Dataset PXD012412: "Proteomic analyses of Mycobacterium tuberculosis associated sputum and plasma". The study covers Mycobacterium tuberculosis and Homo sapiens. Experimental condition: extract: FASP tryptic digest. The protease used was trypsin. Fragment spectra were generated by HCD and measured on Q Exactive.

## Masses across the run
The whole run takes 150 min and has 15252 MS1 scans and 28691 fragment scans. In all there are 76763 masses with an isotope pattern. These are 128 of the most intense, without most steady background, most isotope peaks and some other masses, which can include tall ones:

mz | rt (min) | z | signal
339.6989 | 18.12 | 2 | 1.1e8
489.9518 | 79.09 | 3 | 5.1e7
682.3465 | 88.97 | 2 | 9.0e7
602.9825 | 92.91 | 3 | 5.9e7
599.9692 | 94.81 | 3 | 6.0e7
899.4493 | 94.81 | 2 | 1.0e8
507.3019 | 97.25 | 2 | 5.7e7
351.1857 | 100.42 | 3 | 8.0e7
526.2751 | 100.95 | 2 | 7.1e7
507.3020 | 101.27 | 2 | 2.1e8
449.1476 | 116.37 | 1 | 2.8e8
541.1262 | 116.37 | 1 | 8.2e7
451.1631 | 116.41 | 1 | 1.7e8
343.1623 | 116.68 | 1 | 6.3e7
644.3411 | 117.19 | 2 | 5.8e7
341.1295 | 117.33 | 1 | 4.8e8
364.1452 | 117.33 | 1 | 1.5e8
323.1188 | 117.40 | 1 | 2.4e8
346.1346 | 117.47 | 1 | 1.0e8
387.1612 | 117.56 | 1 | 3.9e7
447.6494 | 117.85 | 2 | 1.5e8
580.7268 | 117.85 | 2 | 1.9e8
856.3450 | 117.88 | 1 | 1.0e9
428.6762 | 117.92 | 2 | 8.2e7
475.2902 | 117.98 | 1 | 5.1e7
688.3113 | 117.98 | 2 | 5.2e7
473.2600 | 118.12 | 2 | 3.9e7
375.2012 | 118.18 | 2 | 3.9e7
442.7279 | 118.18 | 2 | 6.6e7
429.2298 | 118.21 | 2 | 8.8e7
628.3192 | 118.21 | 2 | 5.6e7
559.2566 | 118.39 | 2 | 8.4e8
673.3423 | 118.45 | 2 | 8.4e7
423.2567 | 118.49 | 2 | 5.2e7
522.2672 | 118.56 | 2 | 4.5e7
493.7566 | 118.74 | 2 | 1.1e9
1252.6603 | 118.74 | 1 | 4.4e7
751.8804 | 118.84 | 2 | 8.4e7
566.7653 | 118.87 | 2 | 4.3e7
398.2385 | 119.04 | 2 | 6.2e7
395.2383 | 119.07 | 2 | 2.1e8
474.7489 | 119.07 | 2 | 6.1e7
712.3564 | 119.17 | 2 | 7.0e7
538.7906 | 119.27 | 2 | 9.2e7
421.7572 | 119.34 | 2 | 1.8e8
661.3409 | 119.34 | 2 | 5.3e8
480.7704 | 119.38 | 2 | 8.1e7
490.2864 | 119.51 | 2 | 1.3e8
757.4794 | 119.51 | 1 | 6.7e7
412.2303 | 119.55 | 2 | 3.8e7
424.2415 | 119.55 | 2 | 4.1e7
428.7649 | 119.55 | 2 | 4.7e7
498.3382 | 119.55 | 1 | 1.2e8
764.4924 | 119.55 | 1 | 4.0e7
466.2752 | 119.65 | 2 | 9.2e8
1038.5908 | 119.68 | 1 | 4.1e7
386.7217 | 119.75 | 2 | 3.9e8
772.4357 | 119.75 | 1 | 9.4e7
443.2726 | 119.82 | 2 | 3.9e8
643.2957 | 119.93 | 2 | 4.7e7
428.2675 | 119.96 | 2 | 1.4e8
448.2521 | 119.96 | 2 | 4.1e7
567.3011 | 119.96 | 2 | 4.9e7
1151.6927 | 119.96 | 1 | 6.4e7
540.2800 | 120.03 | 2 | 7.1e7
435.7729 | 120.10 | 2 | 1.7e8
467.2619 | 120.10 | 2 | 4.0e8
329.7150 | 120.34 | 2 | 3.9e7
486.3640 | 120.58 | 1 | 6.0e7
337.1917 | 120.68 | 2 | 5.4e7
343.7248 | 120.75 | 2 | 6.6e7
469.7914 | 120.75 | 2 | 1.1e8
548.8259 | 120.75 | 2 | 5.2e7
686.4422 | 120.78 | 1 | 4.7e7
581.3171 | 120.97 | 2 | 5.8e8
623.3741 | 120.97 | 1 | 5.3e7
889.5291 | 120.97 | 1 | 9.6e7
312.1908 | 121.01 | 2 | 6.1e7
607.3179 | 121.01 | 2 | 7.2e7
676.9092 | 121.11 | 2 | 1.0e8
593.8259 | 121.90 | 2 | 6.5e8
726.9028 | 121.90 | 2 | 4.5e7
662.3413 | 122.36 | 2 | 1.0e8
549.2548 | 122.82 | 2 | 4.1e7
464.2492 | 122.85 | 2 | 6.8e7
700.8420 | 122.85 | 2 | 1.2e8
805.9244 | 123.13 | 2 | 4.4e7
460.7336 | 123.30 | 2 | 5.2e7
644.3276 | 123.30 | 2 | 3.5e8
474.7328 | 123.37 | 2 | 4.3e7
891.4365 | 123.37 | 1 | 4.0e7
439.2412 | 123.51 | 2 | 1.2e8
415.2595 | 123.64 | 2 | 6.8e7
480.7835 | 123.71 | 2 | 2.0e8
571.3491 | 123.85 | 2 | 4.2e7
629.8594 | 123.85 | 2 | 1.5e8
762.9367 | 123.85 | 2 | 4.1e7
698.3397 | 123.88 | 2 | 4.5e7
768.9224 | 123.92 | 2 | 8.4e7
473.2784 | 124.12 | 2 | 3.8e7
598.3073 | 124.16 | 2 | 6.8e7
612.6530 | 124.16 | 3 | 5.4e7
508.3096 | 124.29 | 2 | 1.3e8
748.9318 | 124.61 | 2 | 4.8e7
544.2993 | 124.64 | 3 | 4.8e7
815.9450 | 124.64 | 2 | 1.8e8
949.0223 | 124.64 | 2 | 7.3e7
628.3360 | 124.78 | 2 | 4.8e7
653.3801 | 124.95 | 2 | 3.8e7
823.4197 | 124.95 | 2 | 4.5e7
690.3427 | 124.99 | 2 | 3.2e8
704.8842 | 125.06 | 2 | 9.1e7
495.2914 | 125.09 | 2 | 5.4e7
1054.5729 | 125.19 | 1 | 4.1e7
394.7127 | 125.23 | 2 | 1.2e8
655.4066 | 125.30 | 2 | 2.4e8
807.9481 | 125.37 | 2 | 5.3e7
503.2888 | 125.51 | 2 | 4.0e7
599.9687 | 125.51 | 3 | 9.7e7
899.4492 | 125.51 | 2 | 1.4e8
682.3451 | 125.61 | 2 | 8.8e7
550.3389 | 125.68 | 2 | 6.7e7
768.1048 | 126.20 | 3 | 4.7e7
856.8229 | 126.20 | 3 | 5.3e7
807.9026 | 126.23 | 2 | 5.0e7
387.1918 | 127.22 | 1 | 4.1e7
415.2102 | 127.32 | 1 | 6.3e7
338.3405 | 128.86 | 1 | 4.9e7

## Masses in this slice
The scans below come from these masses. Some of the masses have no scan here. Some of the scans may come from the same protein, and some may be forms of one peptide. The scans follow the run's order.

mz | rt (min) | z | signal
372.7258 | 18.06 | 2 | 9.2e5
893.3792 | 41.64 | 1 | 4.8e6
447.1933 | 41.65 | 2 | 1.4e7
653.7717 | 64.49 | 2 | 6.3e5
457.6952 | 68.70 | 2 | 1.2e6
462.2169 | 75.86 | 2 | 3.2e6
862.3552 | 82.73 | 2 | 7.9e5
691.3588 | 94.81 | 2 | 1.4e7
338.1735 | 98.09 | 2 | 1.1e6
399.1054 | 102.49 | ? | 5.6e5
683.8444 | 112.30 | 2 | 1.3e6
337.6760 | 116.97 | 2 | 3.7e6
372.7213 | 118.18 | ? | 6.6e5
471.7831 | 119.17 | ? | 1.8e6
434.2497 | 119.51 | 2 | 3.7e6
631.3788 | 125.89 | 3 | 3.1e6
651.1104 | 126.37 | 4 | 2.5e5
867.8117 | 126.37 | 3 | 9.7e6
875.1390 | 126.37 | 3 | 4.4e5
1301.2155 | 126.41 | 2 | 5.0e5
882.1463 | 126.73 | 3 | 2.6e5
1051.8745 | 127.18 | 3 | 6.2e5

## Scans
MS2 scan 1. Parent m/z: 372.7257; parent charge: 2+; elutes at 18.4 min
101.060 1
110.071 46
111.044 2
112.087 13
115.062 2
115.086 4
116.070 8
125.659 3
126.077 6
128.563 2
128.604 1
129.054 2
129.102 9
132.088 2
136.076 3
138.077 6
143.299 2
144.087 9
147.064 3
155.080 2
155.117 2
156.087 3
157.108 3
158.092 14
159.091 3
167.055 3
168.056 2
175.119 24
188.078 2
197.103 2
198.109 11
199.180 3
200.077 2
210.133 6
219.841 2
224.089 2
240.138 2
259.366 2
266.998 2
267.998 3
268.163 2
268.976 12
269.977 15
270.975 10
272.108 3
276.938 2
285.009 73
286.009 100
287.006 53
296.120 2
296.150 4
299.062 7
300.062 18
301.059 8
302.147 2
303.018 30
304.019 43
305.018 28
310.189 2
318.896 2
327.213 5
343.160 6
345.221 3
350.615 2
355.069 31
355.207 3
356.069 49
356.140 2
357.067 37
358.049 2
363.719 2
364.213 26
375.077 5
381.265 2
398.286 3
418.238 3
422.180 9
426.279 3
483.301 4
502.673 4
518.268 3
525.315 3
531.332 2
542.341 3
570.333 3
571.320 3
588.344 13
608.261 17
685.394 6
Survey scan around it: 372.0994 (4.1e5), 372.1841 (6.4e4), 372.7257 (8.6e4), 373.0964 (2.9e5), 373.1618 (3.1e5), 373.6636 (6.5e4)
Suggested sequence: RGLVGSR 90%
Peak identities:
112.087 imm. R-NH3
157.108 y1-H2O
158.092 y1-NH3
175.119 y1
197.103 b2-NH3
302.147 y3-NH3
310.189 b3-NH3
327.213 b3
363.719 precursor-H2O^2+
364.213 precursor-NH3^2+
398.286 a4
418.238 y4
426.279 b4
483.301 b5
542.341 a6
570.333 b6
571.320 y6-NH3
588.344 y6

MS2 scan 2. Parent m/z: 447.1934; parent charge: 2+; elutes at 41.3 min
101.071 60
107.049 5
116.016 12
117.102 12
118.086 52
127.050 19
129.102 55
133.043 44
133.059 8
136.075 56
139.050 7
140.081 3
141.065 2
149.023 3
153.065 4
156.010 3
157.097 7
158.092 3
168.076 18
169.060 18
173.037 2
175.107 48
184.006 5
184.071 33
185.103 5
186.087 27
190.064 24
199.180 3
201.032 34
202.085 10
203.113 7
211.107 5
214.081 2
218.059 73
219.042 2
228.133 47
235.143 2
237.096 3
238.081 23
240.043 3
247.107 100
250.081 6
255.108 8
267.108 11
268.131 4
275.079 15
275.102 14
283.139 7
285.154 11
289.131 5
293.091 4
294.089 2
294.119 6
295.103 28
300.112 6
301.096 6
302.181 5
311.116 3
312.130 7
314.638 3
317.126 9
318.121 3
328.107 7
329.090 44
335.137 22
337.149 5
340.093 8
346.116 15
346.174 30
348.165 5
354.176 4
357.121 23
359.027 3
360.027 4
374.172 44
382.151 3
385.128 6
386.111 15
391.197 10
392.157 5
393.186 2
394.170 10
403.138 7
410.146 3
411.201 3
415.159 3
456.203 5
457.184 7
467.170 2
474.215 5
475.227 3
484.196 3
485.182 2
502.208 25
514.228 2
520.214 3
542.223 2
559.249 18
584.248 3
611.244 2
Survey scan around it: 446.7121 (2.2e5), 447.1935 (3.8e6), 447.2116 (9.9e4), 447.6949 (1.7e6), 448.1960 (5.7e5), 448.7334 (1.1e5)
Suggested sequence: [Gln->pyro-Glu]-QYVQGC[Carbamidomethyl]GV 99%
Peak identities:
101.071 imm. Q
118.086 y1
133.043 imm. C(cam)
136.075 imm. Y
157.097 y2-H2O
175.107 y2
247.107 a2
275.079 internal GC[Carbamidomethyl]G
275.102 b2
285.154 internal VQG
317.126 y3-H2O
335.137 y3
346.116 internal QGC[Carbamidomethyl]
346.174 a3
374.172 b3
391.197 internal YVQ
392.157 y4
403.138 internal QGC[Carbamidomethyl]G
520.214 y5
542.223 b5-NH3
559.249 b5

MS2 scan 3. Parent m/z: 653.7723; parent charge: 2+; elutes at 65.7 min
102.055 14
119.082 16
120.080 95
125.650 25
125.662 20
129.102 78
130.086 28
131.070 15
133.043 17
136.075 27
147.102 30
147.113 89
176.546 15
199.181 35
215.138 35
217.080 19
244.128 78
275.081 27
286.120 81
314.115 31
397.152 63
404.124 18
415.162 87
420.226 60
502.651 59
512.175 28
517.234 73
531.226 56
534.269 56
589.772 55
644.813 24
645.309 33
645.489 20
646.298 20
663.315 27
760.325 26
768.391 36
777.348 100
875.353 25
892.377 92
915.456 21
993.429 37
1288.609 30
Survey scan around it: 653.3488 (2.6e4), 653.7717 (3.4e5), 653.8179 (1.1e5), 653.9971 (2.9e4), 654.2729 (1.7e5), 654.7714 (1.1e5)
Suggested sequence: no peptide assigned

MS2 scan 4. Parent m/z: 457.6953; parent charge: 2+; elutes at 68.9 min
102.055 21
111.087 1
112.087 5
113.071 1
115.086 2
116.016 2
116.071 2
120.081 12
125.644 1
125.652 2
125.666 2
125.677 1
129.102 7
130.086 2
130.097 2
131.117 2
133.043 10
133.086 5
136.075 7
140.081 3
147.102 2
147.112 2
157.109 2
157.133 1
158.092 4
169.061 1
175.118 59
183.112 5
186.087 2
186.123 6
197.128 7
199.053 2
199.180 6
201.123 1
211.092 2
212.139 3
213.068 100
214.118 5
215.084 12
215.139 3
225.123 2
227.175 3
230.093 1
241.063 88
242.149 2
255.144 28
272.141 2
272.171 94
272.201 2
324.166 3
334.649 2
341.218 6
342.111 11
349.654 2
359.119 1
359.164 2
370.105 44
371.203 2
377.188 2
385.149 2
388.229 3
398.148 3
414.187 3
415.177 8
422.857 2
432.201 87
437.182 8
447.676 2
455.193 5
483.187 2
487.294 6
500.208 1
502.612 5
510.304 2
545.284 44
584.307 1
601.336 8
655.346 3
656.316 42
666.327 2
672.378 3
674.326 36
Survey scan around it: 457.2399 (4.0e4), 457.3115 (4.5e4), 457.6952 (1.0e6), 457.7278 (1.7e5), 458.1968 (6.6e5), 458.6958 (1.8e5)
Suggested sequence: C[Pyro-carbamidomethyl]PELC[Carbamidomethyl]PR 70%
Peak identities:
102.055 imm. E
112.087 imm. R-NH3
116.016 a1
133.043 imm. C(cam)
157.109 y1-H2O
158.092 y1-NH3
175.118 y1
213.068 a2
241.063 b2
255.144 y2-NH3
272.171 y2
342.111 a3
370.105 b3
377.188 y6-H2O^2+
414.187 y3-H2O
415.177 y3-NH3
432.201 y3
455.193 a4
483.187 b4
545.284 y4
656.316 y5-H2O
674.326 y5

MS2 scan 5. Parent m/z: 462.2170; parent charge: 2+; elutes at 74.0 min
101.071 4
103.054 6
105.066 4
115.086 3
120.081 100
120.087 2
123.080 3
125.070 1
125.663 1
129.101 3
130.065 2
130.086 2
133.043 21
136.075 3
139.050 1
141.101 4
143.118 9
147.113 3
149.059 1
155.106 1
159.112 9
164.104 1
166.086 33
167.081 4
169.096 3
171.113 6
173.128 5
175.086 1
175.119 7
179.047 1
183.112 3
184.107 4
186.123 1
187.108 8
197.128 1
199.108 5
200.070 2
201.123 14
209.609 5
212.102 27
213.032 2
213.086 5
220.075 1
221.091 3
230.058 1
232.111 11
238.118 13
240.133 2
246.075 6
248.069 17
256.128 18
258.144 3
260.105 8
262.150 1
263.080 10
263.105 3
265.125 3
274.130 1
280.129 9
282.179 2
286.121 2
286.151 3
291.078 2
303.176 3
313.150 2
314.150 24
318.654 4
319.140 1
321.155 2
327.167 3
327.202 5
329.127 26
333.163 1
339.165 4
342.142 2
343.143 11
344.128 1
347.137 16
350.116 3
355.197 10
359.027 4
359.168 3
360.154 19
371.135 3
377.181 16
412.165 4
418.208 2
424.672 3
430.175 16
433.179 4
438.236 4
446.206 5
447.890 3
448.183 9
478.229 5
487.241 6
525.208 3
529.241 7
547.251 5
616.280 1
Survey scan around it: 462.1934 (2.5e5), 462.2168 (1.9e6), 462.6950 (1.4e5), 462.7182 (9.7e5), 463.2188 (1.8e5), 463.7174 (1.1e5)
Suggested sequence: VSC[Carbamidomethyl]VTPNF 99%
Peak identities:
120.081 imm. F
133.043 imm. C(cam)
159.112 a2
166.086 y1
169.096 b2-H2O
187.108 b2
263.105 y2-NH3
280.129 y2
313.150 internal TPN
319.140 a3
329.127 b3-H2O
347.137 b3
359.168 y3-H2O
360.154 y3-NH3
377.181 y3
418.208 a4
446.206 b4
448.183 internal SC[Carbamidomethyl]VT
478.229 y4
529.241 b5-H2O
547.251 b5

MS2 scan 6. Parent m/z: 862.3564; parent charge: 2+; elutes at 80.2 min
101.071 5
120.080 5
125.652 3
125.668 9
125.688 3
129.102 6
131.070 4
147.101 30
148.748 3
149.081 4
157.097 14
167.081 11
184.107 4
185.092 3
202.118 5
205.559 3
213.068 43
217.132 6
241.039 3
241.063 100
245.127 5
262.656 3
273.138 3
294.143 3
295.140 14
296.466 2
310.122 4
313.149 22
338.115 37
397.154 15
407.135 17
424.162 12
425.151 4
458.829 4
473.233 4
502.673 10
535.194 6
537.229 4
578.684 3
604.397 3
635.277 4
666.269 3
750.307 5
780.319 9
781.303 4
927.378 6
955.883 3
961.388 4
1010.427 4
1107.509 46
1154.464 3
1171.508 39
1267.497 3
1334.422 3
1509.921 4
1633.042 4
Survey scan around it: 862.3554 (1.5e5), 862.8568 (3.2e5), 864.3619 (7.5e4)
Suggested sequence: C[Pyro-carbamidomethyl]PPSQPFFNEDQM[Oxidation]K 75%
Peak identities:
101.071 imm. Q
120.080 imm. F
129.102 y1-H2O
157.097 internal PS-CO
167.081 internal PS-H2O
185.092 internal PS
213.068 a2
217.132 internal PF-CO
241.063 b2
245.127 internal PF
294.143 y2
295.140 internal PSQ-H2O
310.122 a3
313.149 internal PSQ
338.115 b3
397.154 a4
407.135 b4-H2O
425.151 b4
473.233 y4-CH4SO
535.194 b5-H2O
537.229 y4
635.277 internal PFFNE
666.269 y5
750.307 internal PFFNED
780.319 y6
927.378 y7
1107.509 y9-CH4SO
1154.464 y9-NH3
1171.508 y9

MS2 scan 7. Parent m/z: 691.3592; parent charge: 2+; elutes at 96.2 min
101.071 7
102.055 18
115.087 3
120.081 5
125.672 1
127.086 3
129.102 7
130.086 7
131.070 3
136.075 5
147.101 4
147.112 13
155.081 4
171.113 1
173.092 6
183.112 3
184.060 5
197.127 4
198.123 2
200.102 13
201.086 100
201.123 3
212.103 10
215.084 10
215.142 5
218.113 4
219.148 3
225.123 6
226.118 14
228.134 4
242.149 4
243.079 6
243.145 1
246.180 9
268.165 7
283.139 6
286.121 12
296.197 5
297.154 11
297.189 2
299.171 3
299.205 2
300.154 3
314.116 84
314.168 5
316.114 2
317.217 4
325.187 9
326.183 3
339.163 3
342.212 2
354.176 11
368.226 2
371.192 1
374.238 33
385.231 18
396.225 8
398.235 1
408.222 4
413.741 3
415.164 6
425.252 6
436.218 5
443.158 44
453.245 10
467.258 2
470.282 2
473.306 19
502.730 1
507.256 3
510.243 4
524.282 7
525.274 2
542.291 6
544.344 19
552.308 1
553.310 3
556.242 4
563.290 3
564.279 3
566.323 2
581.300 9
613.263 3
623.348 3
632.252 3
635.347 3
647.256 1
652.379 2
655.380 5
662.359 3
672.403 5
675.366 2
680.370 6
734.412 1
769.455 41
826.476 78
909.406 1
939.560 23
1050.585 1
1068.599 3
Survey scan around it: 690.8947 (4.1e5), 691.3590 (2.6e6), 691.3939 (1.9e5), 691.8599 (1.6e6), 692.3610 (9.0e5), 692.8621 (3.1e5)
Suggested sequence: C[Pyro-carbamidomethyl]VAELGPQAVGAVK 75%
Peak identities:
101.071 imm. Q
102.055 imm. E
127.086 internal GP-CO
129.102 y1-H2O
130.086 y1-NH3
147.112 y1
155.081 internal GP
171.113 internal VA
173.092 internal AE-CO
198.123 internal PQ-CO
200.102 internal QA
201.086 internal AE
215.084 a2
226.118 internal PQ
228.134 internal AVG
243.079 b2
246.180 y2
268.165 internal LGP
283.139 internal GPQ
286.121 a3
297.154 internal PQA
299.171 internal QAV
299.205 y3-H2O
300.154 internal VAE
314.116 b3
314.168 internal AEL
317.217 y3
354.176 internal GPQA
371.192 internal AELG
374.238 y4
385.231 y8^2+
396.225 internal LGPQ
413.741 y9^2+
415.164 a4
443.158 b4
453.245 internal PQAVG
470.282 y10^2+
473.306 y5
524.282 internal PQAVGA
544.344 y6
556.242 b5
613.263 b6
655.380 y7-NH3
672.403 y7
769.455 y8
826.476 y9
909.406 b9
939.560 y10
1050.585 y11-H2O
1068.599 y11

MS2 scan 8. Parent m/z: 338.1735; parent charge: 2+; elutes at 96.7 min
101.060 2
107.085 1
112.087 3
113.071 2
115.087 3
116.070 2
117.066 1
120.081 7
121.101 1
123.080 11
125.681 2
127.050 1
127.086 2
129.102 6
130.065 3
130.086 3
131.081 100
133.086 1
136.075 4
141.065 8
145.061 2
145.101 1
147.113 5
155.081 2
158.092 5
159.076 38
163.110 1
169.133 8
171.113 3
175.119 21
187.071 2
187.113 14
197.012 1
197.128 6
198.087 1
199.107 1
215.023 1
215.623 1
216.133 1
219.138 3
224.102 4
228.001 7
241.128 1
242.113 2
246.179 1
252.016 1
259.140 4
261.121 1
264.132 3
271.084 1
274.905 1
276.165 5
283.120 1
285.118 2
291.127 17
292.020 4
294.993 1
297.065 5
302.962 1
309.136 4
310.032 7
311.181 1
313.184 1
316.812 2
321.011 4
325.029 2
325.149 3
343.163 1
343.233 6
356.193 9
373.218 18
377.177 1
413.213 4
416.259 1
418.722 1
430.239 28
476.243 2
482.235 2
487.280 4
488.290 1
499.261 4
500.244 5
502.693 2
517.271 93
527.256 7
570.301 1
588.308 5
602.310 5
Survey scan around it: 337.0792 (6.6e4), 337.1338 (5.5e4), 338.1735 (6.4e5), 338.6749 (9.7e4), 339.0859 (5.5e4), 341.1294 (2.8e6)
Suggested sequence: SASGPTR 99%
Peak identities:
112.087 imm. R-NH3
117.066 internal SG-CO
127.050 internal SG-H2O
127.086 internal GP-CO
131.081 a2
141.065 b2-H2O
145.061 internal SG
155.081 internal GP
158.092 y1-NH3
159.076 b2
171.113 internal PT-CO
175.119 y1
199.107 internal PT
215.623 y4^2+
224.102 internal SGP-H2O
242.113 internal SGP
259.140 y5^2+
276.165 y2
285.118 b4-H2O
343.163 internal SGPT
356.193 y3-NH3
373.218 y3
413.213 y4-NH3
430.239 y4
499.261 y5-H2O
500.244 y5-NH3
517.271 y5
570.301 y6-H2O
588.308 y6

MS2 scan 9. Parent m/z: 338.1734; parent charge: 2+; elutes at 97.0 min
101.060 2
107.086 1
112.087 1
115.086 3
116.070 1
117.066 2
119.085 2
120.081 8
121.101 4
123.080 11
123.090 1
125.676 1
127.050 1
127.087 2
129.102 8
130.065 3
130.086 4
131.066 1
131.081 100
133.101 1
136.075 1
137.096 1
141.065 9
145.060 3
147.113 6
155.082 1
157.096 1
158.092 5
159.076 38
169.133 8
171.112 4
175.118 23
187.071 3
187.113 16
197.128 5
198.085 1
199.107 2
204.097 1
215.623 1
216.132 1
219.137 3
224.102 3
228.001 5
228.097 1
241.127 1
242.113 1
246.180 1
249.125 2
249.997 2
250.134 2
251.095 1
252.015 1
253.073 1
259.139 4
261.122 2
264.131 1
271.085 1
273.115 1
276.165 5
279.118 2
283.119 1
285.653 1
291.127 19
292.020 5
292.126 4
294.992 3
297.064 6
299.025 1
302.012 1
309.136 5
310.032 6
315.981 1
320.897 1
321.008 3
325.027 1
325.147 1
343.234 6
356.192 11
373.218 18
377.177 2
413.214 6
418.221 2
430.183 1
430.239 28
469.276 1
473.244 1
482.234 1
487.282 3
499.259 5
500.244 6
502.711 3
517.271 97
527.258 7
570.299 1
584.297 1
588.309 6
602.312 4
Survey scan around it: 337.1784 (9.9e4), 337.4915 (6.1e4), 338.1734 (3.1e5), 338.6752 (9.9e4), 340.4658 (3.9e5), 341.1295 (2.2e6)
Same precursor as scan 8 and at about the same time. The peaks in common include scan 8's y1, y2, y3, y4, y4^2+, y5, y5^2+ and y6.
Suggested sequence: SASGPTR 99%
Peak identities:
112.087 imm. R-NH3
117.066 internal SG-CO
127.050 internal SG-H2O
127.087 internal GP-CO
131.081 a2
141.065 b2-H2O
145.060 internal SG
155.082 internal GP
158.092 y1-NH3
159.076 b2
171.112 internal PT-CO
175.118 y1
199.107 internal PT
215.623 y4^2+
224.102 internal SGP-H2O
228.097 b3-H2O
242.113 internal SGP
250.134 y5-H2O^2+
259.139 y5^2+
276.165 y2
285.653 y6-H2O^2+
356.192 y3-NH3
373.218 y3
413.214 y4-NH3
430.239 y4
499.259 y5-H2O
500.244 y5-NH3
517.271 y5
570.299 y6-H2O
588.309 y6

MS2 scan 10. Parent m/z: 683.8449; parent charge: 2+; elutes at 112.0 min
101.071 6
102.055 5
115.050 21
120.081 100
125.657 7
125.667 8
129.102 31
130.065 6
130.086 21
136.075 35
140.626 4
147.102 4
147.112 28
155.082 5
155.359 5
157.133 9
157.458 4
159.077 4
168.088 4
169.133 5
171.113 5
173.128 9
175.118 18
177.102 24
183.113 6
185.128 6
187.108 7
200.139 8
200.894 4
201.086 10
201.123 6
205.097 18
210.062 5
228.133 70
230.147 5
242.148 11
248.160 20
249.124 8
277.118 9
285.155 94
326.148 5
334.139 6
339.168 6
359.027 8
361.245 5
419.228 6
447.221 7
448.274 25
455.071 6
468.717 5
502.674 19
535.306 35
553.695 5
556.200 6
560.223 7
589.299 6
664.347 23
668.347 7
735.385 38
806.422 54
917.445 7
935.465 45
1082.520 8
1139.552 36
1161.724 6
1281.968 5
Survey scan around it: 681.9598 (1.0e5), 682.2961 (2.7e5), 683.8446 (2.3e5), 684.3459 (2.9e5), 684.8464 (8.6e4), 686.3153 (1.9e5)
Suggested sequence: [Carbamyl]-ALGFEAAESSLTK 85%
Peak identities:
102.055 imm. E
115.050 b1
120.081 imm. F
129.102 y1-H2O
130.086 y1-NH3
147.112 y1
171.113 internal LG
173.128 internal SL-CO
177.102 internal GF-CO
183.113 internal SL-H2O
200.139 a2
201.086 internal EA
201.123 internal SL
205.097 internal GF
228.133 b2
230.147 y2-H2O
248.160 y2
249.124 internal FE-CO
277.118 internal FE
285.155 b3
334.139 internal GFE
361.245 y3
447.221 internal LGFE
448.274 y4
535.306 y5
664.347 y6
735.385 y7
806.422 y8
917.445 y9-H2O
935.465 y9
1139.552 y11

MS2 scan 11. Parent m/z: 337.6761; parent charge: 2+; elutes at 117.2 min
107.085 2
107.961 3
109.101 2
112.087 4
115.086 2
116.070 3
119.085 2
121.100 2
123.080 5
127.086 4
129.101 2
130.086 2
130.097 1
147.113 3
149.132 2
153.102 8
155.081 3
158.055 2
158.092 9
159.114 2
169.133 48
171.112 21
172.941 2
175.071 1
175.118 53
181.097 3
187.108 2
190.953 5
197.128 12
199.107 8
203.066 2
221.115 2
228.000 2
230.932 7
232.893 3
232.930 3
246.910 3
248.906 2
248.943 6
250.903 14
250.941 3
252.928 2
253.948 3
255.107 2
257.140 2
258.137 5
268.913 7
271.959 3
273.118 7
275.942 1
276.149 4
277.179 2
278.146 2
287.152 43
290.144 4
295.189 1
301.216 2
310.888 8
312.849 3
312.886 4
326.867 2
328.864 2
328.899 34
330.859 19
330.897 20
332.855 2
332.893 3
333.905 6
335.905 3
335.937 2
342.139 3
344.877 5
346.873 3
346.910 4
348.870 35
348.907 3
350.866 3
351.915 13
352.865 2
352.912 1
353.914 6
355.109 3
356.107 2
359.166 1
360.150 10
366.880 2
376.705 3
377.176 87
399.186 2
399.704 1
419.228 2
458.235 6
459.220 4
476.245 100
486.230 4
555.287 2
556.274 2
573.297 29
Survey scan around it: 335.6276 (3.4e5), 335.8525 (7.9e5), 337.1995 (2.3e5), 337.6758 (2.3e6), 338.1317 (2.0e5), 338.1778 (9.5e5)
Suggested sequence: TPGGSQK 95%
Peak identities:
129.101 y1-H2O
130.086 y1-NH3
147.113 y1
171.112 a2
181.097 b2-H2O
199.107 b2
255.107 internal GSQ-H2O
273.118 internal GSQ
278.146 y6-H2O^2+
287.152 y6^2+
419.228 y4
458.235 y5-H2O
459.220 y5-NH3
476.245 y5
555.287 y6-H2O
556.274 y6-NH3
573.297 y6

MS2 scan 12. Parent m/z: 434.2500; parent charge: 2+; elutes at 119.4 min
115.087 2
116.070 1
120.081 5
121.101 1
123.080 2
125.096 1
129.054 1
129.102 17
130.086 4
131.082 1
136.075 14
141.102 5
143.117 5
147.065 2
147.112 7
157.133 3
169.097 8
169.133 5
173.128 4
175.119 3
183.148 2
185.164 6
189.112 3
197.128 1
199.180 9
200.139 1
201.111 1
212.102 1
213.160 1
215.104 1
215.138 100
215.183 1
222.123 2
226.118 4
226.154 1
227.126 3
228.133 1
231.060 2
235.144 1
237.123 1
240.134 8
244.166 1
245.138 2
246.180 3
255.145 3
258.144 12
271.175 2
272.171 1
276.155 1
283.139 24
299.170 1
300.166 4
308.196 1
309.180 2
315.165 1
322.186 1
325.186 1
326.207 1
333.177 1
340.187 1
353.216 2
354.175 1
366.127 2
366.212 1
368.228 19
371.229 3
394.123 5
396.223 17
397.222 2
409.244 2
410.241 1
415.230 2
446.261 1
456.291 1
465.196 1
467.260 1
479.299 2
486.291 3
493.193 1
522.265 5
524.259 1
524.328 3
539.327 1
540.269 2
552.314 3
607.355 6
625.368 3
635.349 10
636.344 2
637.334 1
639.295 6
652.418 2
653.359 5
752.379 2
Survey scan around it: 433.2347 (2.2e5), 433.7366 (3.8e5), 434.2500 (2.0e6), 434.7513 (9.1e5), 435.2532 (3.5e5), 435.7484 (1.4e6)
Suggested sequence: EKPAGGIPV 35%
Peak identities:
197.128 y2-H2O
215.138 y2
226.118 internal PAG
228.133 internal GGI
240.134 b2-H2O
258.144 b2
283.139 internal PAGG
299.170 internal AGGI
325.186 internal GGIP
396.223 internal PAGGI
522.265 b6-H2O
540.269 b6
625.368 a7
635.349 b7-H2O
636.344 b7-NH3
653.359 b7

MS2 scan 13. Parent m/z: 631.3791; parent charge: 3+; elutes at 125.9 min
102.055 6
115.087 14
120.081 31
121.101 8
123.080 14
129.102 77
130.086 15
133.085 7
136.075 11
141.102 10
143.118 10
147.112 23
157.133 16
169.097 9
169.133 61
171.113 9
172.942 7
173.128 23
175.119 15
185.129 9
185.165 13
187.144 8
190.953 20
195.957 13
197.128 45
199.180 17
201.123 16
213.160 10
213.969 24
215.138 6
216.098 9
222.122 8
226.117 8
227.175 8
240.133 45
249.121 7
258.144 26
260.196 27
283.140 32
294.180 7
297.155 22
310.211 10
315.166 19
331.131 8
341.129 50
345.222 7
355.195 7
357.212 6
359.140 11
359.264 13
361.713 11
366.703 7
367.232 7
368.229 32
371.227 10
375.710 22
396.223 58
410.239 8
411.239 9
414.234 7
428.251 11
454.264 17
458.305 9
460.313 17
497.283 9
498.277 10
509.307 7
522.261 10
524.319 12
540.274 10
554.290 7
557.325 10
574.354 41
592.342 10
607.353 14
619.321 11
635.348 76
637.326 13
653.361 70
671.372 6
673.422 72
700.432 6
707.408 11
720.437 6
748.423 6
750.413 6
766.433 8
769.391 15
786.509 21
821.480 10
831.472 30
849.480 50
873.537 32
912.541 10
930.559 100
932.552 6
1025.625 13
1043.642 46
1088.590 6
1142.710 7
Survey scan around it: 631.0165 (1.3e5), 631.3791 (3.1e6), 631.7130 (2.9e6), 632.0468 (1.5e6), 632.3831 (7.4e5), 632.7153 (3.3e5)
Suggested sequence: EKPAGGIPVLGSLVNTVLK 99%
Peak identities:
102.055 a1
129.102 y1-H2O
130.086 y1-NH3
143.118 internal GI-CO
147.112 y1
169.097 b3-H2O^2+
169.133 internal PV-CO
171.113 internal GI
173.128 internal SL-CO
185.165 internal VL-CO
197.128 internal PV
201.123 internal SL
213.160 internal VL
216.098 internal NT
226.117 internal PAG
240.133 b2-H2O
258.144 b2
260.196 y2
283.140 internal PAGG
297.155 internal VNT-H2O
310.211 internal IPV
315.166 internal VNT
355.195 b3
357.212 internal VLGS
359.264 y3
366.703 b8-H2O^2+
367.232 internal GIPV
371.227 internal LGSL
375.710 b8^2+
396.223 internal PAGGI
414.234 internal SLVN
428.251 internal LVNT
454.264 internal PVLGS
460.313 y4
522.261 b6-H2O
540.274 b6
557.325 y5-NH3
574.354 y5
635.348 b7-H2O
653.361 b7
673.422 y6
750.413 b8
786.509 y7
821.480 a9
831.472 b9-H2O
849.480 b9
873.537 y8
912.541 y9-H2O
930.559 y9
1025.625 y10-H2O
1043.642 y10
1142.710 y11

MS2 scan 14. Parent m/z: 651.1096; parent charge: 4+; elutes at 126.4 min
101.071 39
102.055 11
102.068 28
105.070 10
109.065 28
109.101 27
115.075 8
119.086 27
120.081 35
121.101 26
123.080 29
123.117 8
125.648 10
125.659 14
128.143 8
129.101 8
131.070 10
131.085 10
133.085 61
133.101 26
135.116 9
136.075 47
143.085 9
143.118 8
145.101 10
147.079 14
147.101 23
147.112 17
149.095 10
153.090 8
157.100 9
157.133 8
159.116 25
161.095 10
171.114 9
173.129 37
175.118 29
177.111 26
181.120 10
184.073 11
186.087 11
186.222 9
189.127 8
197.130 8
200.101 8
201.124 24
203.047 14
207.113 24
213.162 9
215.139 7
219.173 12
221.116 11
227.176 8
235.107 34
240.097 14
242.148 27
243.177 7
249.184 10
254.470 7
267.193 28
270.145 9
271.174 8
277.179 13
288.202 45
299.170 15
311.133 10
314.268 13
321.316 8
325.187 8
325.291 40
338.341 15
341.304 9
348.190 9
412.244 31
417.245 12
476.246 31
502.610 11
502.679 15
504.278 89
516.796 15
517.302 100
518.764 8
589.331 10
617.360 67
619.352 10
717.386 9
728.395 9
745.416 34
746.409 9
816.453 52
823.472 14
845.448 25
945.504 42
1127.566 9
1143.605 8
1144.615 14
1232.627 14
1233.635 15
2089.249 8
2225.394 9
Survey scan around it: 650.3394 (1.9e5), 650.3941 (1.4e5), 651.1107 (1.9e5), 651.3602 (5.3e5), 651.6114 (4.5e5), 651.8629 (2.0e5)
Suggested sequence: YALQLQQIQGLISSIEAQLSELR 99%
Peak identities:
101.071 imm. Q
102.055 imm. E
136.075 imm. Y
175.118 y1
207.113 a2
235.107 b2
271.174 y2-NH3
288.202 y2
299.170 internal IQG
348.190 b3
417.245 y3
476.246 b4
504.278 y4
589.331 b5
617.360 y5
717.386 b6
728.395 y6-NH3
745.416 y6
816.453 y7
845.448 b7
945.504 y8
1143.605 b10
1232.627 y11
1233.635 y11 isotope

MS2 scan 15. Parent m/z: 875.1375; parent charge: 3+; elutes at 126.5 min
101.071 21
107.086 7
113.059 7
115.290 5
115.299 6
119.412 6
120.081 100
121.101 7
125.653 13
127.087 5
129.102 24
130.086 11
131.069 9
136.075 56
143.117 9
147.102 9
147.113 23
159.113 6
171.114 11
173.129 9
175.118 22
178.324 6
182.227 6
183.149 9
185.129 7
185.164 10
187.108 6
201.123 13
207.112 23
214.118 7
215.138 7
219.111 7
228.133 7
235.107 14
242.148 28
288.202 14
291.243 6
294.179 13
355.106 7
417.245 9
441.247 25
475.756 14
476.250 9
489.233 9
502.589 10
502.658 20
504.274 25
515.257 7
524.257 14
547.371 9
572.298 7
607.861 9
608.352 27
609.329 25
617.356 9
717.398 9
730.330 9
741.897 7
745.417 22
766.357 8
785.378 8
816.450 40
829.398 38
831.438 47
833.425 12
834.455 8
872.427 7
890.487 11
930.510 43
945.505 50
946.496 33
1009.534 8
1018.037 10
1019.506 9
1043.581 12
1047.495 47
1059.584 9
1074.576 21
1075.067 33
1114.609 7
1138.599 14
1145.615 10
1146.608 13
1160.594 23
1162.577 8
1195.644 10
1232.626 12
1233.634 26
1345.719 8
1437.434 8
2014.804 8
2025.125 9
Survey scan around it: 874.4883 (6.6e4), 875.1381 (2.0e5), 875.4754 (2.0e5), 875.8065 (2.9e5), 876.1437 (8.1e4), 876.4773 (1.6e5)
Suggested sequence: none found

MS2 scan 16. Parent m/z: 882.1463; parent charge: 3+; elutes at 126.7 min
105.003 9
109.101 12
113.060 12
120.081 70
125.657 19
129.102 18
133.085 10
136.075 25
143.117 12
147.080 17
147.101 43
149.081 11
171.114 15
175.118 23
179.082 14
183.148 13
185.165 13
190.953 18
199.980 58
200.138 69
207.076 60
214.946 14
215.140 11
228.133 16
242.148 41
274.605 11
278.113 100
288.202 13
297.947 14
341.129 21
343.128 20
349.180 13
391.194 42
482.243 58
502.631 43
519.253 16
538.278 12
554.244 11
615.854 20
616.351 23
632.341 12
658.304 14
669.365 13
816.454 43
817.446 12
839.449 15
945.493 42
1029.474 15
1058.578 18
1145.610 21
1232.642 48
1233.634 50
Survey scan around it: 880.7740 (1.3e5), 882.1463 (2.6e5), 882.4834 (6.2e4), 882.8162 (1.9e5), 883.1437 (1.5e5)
Relative to scan 14, this peptide measures about 43.01 Da heavier. Shared peaks include scan 14's y1, y2, y7, y8 and y11. Shifted by that mass: that scan's b2 to 278.113, b3 to 391.194, b4 to 519.253, b5 to 632.341.
Suggested sequence: [Carbamyl]-YALQLQQIQGLISSIEAQLSELR 90%
Peak identities:
136.075 imm. Y
175.118 y1
179.082 a1
207.076 b1
278.113 b2
288.202 y2
391.194 b3
519.253 b4
632.341 b5
816.454 y7
945.493 y8
1058.578 y9
1145.610 y10
1232.642 y11

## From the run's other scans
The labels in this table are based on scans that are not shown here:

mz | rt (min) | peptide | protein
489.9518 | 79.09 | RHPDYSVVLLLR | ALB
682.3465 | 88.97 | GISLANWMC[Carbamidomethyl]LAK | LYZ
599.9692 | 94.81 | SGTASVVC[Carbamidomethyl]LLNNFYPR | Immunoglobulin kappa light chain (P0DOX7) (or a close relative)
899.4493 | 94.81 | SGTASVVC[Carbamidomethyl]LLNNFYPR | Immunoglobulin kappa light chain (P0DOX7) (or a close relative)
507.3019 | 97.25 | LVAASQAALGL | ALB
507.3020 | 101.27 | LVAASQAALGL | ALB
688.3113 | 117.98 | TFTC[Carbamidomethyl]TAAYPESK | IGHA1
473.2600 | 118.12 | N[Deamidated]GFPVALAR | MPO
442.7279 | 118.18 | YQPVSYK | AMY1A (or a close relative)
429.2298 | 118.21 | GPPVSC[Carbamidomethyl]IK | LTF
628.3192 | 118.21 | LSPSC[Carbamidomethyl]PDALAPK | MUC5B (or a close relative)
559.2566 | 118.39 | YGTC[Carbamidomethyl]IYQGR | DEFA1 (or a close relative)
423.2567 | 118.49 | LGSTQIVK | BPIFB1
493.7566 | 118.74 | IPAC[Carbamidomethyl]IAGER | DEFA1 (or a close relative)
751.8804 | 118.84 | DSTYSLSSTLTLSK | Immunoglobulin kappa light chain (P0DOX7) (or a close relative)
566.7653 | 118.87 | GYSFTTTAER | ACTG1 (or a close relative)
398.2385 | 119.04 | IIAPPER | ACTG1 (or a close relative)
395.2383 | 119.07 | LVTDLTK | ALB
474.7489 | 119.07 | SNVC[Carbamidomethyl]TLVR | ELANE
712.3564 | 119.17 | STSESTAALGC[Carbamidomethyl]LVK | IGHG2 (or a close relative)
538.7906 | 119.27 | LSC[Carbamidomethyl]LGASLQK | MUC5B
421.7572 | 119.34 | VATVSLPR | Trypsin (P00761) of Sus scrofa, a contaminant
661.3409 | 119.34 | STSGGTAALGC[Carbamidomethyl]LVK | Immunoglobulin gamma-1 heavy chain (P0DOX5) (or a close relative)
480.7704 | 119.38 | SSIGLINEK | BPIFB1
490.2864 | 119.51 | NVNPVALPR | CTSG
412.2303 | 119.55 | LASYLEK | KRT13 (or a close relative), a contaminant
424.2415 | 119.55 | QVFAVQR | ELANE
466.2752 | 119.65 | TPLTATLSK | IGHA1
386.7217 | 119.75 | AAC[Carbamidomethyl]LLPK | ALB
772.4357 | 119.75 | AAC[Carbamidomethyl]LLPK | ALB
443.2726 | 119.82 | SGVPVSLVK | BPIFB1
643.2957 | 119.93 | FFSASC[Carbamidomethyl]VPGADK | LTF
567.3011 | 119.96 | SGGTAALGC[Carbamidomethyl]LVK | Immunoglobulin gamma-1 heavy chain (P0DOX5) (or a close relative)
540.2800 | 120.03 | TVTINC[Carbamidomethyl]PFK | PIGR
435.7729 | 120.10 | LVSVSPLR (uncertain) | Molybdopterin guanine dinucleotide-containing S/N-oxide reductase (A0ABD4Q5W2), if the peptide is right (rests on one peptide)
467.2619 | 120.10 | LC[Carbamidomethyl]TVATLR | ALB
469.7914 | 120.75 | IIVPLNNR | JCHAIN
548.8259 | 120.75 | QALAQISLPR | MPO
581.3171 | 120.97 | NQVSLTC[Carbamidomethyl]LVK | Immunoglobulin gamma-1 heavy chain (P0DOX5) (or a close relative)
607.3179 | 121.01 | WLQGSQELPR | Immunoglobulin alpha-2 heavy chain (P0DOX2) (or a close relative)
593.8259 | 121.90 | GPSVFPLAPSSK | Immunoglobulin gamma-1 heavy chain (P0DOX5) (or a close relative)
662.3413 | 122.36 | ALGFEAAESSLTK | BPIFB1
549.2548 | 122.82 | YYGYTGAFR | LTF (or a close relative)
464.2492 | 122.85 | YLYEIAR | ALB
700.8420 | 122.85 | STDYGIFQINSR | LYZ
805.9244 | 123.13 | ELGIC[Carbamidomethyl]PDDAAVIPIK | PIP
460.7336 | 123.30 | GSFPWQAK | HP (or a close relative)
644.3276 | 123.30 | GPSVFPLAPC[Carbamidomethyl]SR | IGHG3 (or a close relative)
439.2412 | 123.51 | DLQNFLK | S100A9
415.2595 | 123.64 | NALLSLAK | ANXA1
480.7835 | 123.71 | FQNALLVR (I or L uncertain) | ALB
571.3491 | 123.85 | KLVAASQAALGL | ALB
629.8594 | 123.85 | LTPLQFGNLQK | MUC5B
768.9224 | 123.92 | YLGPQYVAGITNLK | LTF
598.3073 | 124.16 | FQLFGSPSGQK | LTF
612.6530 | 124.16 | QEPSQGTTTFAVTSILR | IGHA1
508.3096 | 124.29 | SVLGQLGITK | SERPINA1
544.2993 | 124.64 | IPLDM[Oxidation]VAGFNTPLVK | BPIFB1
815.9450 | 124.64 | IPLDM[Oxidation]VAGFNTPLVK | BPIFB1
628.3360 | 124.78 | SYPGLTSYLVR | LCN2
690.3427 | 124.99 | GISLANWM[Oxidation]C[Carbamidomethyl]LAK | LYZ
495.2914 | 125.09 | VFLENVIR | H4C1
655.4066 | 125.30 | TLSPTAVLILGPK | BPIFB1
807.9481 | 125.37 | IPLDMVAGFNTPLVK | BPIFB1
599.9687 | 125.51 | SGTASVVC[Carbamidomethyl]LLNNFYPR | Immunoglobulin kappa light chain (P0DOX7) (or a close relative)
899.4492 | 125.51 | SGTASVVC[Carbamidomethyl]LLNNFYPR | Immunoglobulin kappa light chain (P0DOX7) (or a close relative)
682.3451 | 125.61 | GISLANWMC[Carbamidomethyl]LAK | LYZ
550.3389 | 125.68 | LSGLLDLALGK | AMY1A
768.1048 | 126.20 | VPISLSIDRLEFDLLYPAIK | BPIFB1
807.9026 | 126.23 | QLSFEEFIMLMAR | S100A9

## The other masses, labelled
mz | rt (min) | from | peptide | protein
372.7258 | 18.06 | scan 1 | RGLVGSR | MUC5B
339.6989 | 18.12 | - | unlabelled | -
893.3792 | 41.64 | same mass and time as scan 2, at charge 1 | [Gln->pyro-Glu]-QYVQGC[Carbamidomethyl]GV | LYZ
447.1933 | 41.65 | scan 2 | [Gln->pyro-Glu]-QYVQGC[Carbamidomethyl]GV | LYZ
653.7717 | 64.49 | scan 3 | unlabelled | -
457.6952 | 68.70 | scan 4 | C[Pyro-carbamidomethyl]PELC[Carbamidomethyl]PR (uncertain) | MUC5B, if the peptide is right
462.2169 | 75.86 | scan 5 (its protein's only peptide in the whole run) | VSC[Carbamidomethyl]VTPNF | WFDC2 (rests on one peptide)
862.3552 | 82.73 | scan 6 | C[Pyro-carbamidomethyl]PPSQPFFNEDQM[Oxidation]K (uncertain) | MUC5B, if the peptide is right
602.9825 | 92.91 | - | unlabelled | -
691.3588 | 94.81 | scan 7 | C[Pyro-carbamidomethyl]VAELGPQAVGAVK (uncertain) | SCGB3A1, if the peptide is right
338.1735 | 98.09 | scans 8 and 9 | SASGPTR | BPIFB1
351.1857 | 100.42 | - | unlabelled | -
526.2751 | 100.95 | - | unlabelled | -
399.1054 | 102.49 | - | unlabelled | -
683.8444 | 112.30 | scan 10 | [Carbamyl]-ALGFEAAESSLTK | BPIFB1
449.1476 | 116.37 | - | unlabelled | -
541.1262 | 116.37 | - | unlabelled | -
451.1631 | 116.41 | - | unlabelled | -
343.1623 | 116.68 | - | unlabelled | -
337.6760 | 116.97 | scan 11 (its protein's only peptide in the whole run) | TPGGSQK | U2SURP (rests on one peptide)
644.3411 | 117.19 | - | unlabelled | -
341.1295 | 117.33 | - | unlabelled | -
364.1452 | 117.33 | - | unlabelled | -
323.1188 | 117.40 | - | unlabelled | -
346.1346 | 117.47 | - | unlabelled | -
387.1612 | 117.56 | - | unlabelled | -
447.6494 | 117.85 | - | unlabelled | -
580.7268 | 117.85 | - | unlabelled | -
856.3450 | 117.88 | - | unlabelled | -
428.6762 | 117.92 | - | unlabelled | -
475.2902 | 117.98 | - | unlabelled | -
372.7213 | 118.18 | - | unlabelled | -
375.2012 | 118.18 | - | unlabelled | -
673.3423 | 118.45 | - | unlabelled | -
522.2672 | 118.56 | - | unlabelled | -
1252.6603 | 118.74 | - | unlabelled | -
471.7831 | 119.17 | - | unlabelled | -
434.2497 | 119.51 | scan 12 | EKPAGGIPV (only a guess) | BPIFB1, if the peptide is right
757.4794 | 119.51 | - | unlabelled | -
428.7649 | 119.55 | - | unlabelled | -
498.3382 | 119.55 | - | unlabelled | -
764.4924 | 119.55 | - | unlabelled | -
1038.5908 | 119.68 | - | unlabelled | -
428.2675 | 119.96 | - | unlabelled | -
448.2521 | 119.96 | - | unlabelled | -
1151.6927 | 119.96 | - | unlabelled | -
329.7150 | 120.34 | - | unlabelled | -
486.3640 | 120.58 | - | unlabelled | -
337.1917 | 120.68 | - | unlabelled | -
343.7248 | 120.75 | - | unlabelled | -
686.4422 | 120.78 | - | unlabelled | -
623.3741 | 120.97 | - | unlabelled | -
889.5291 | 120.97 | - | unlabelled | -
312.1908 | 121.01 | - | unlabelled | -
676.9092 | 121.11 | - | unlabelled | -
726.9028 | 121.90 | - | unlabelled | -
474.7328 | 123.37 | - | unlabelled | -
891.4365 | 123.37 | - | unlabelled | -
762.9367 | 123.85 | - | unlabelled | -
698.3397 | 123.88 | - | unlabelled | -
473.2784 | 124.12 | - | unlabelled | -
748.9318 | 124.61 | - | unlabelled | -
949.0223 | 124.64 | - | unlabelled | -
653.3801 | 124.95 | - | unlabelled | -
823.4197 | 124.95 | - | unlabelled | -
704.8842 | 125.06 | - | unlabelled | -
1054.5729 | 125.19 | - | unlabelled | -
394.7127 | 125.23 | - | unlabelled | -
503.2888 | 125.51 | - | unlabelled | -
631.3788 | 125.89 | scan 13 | EKPAGGIPVLGSLVNTVLK | BPIFB1
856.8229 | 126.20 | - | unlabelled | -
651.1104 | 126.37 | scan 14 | YALQLQQIQGLISSIEAQLSELR | KRT13 (or a close relative), a contaminant
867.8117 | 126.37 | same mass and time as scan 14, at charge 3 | YALQLQQIQGLISSIEAQLSELR | KRT13 (or a close relative), a contaminant
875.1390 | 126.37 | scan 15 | unlabelled | -
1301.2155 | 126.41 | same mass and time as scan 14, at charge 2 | YALQLQQIQGLISSIEAQLSELR | KRT13 (or a close relative), a contaminant
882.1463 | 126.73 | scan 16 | [Carbamyl]-YALQLQQIQGLISSIEAQLSELR | KRT13 (or a close relative), a contaminant
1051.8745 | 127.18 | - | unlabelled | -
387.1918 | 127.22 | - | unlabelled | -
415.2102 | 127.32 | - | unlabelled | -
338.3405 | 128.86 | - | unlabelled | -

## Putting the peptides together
- Scans 8, 9, 10 and 13: 3 peptides of BPI fold-containing family B member 1 (BPIFB1, Q8TDL5). These scans cover residues 64-82, 146-152 and 453-465 of its 484 residues. Scan 12 may belong here too.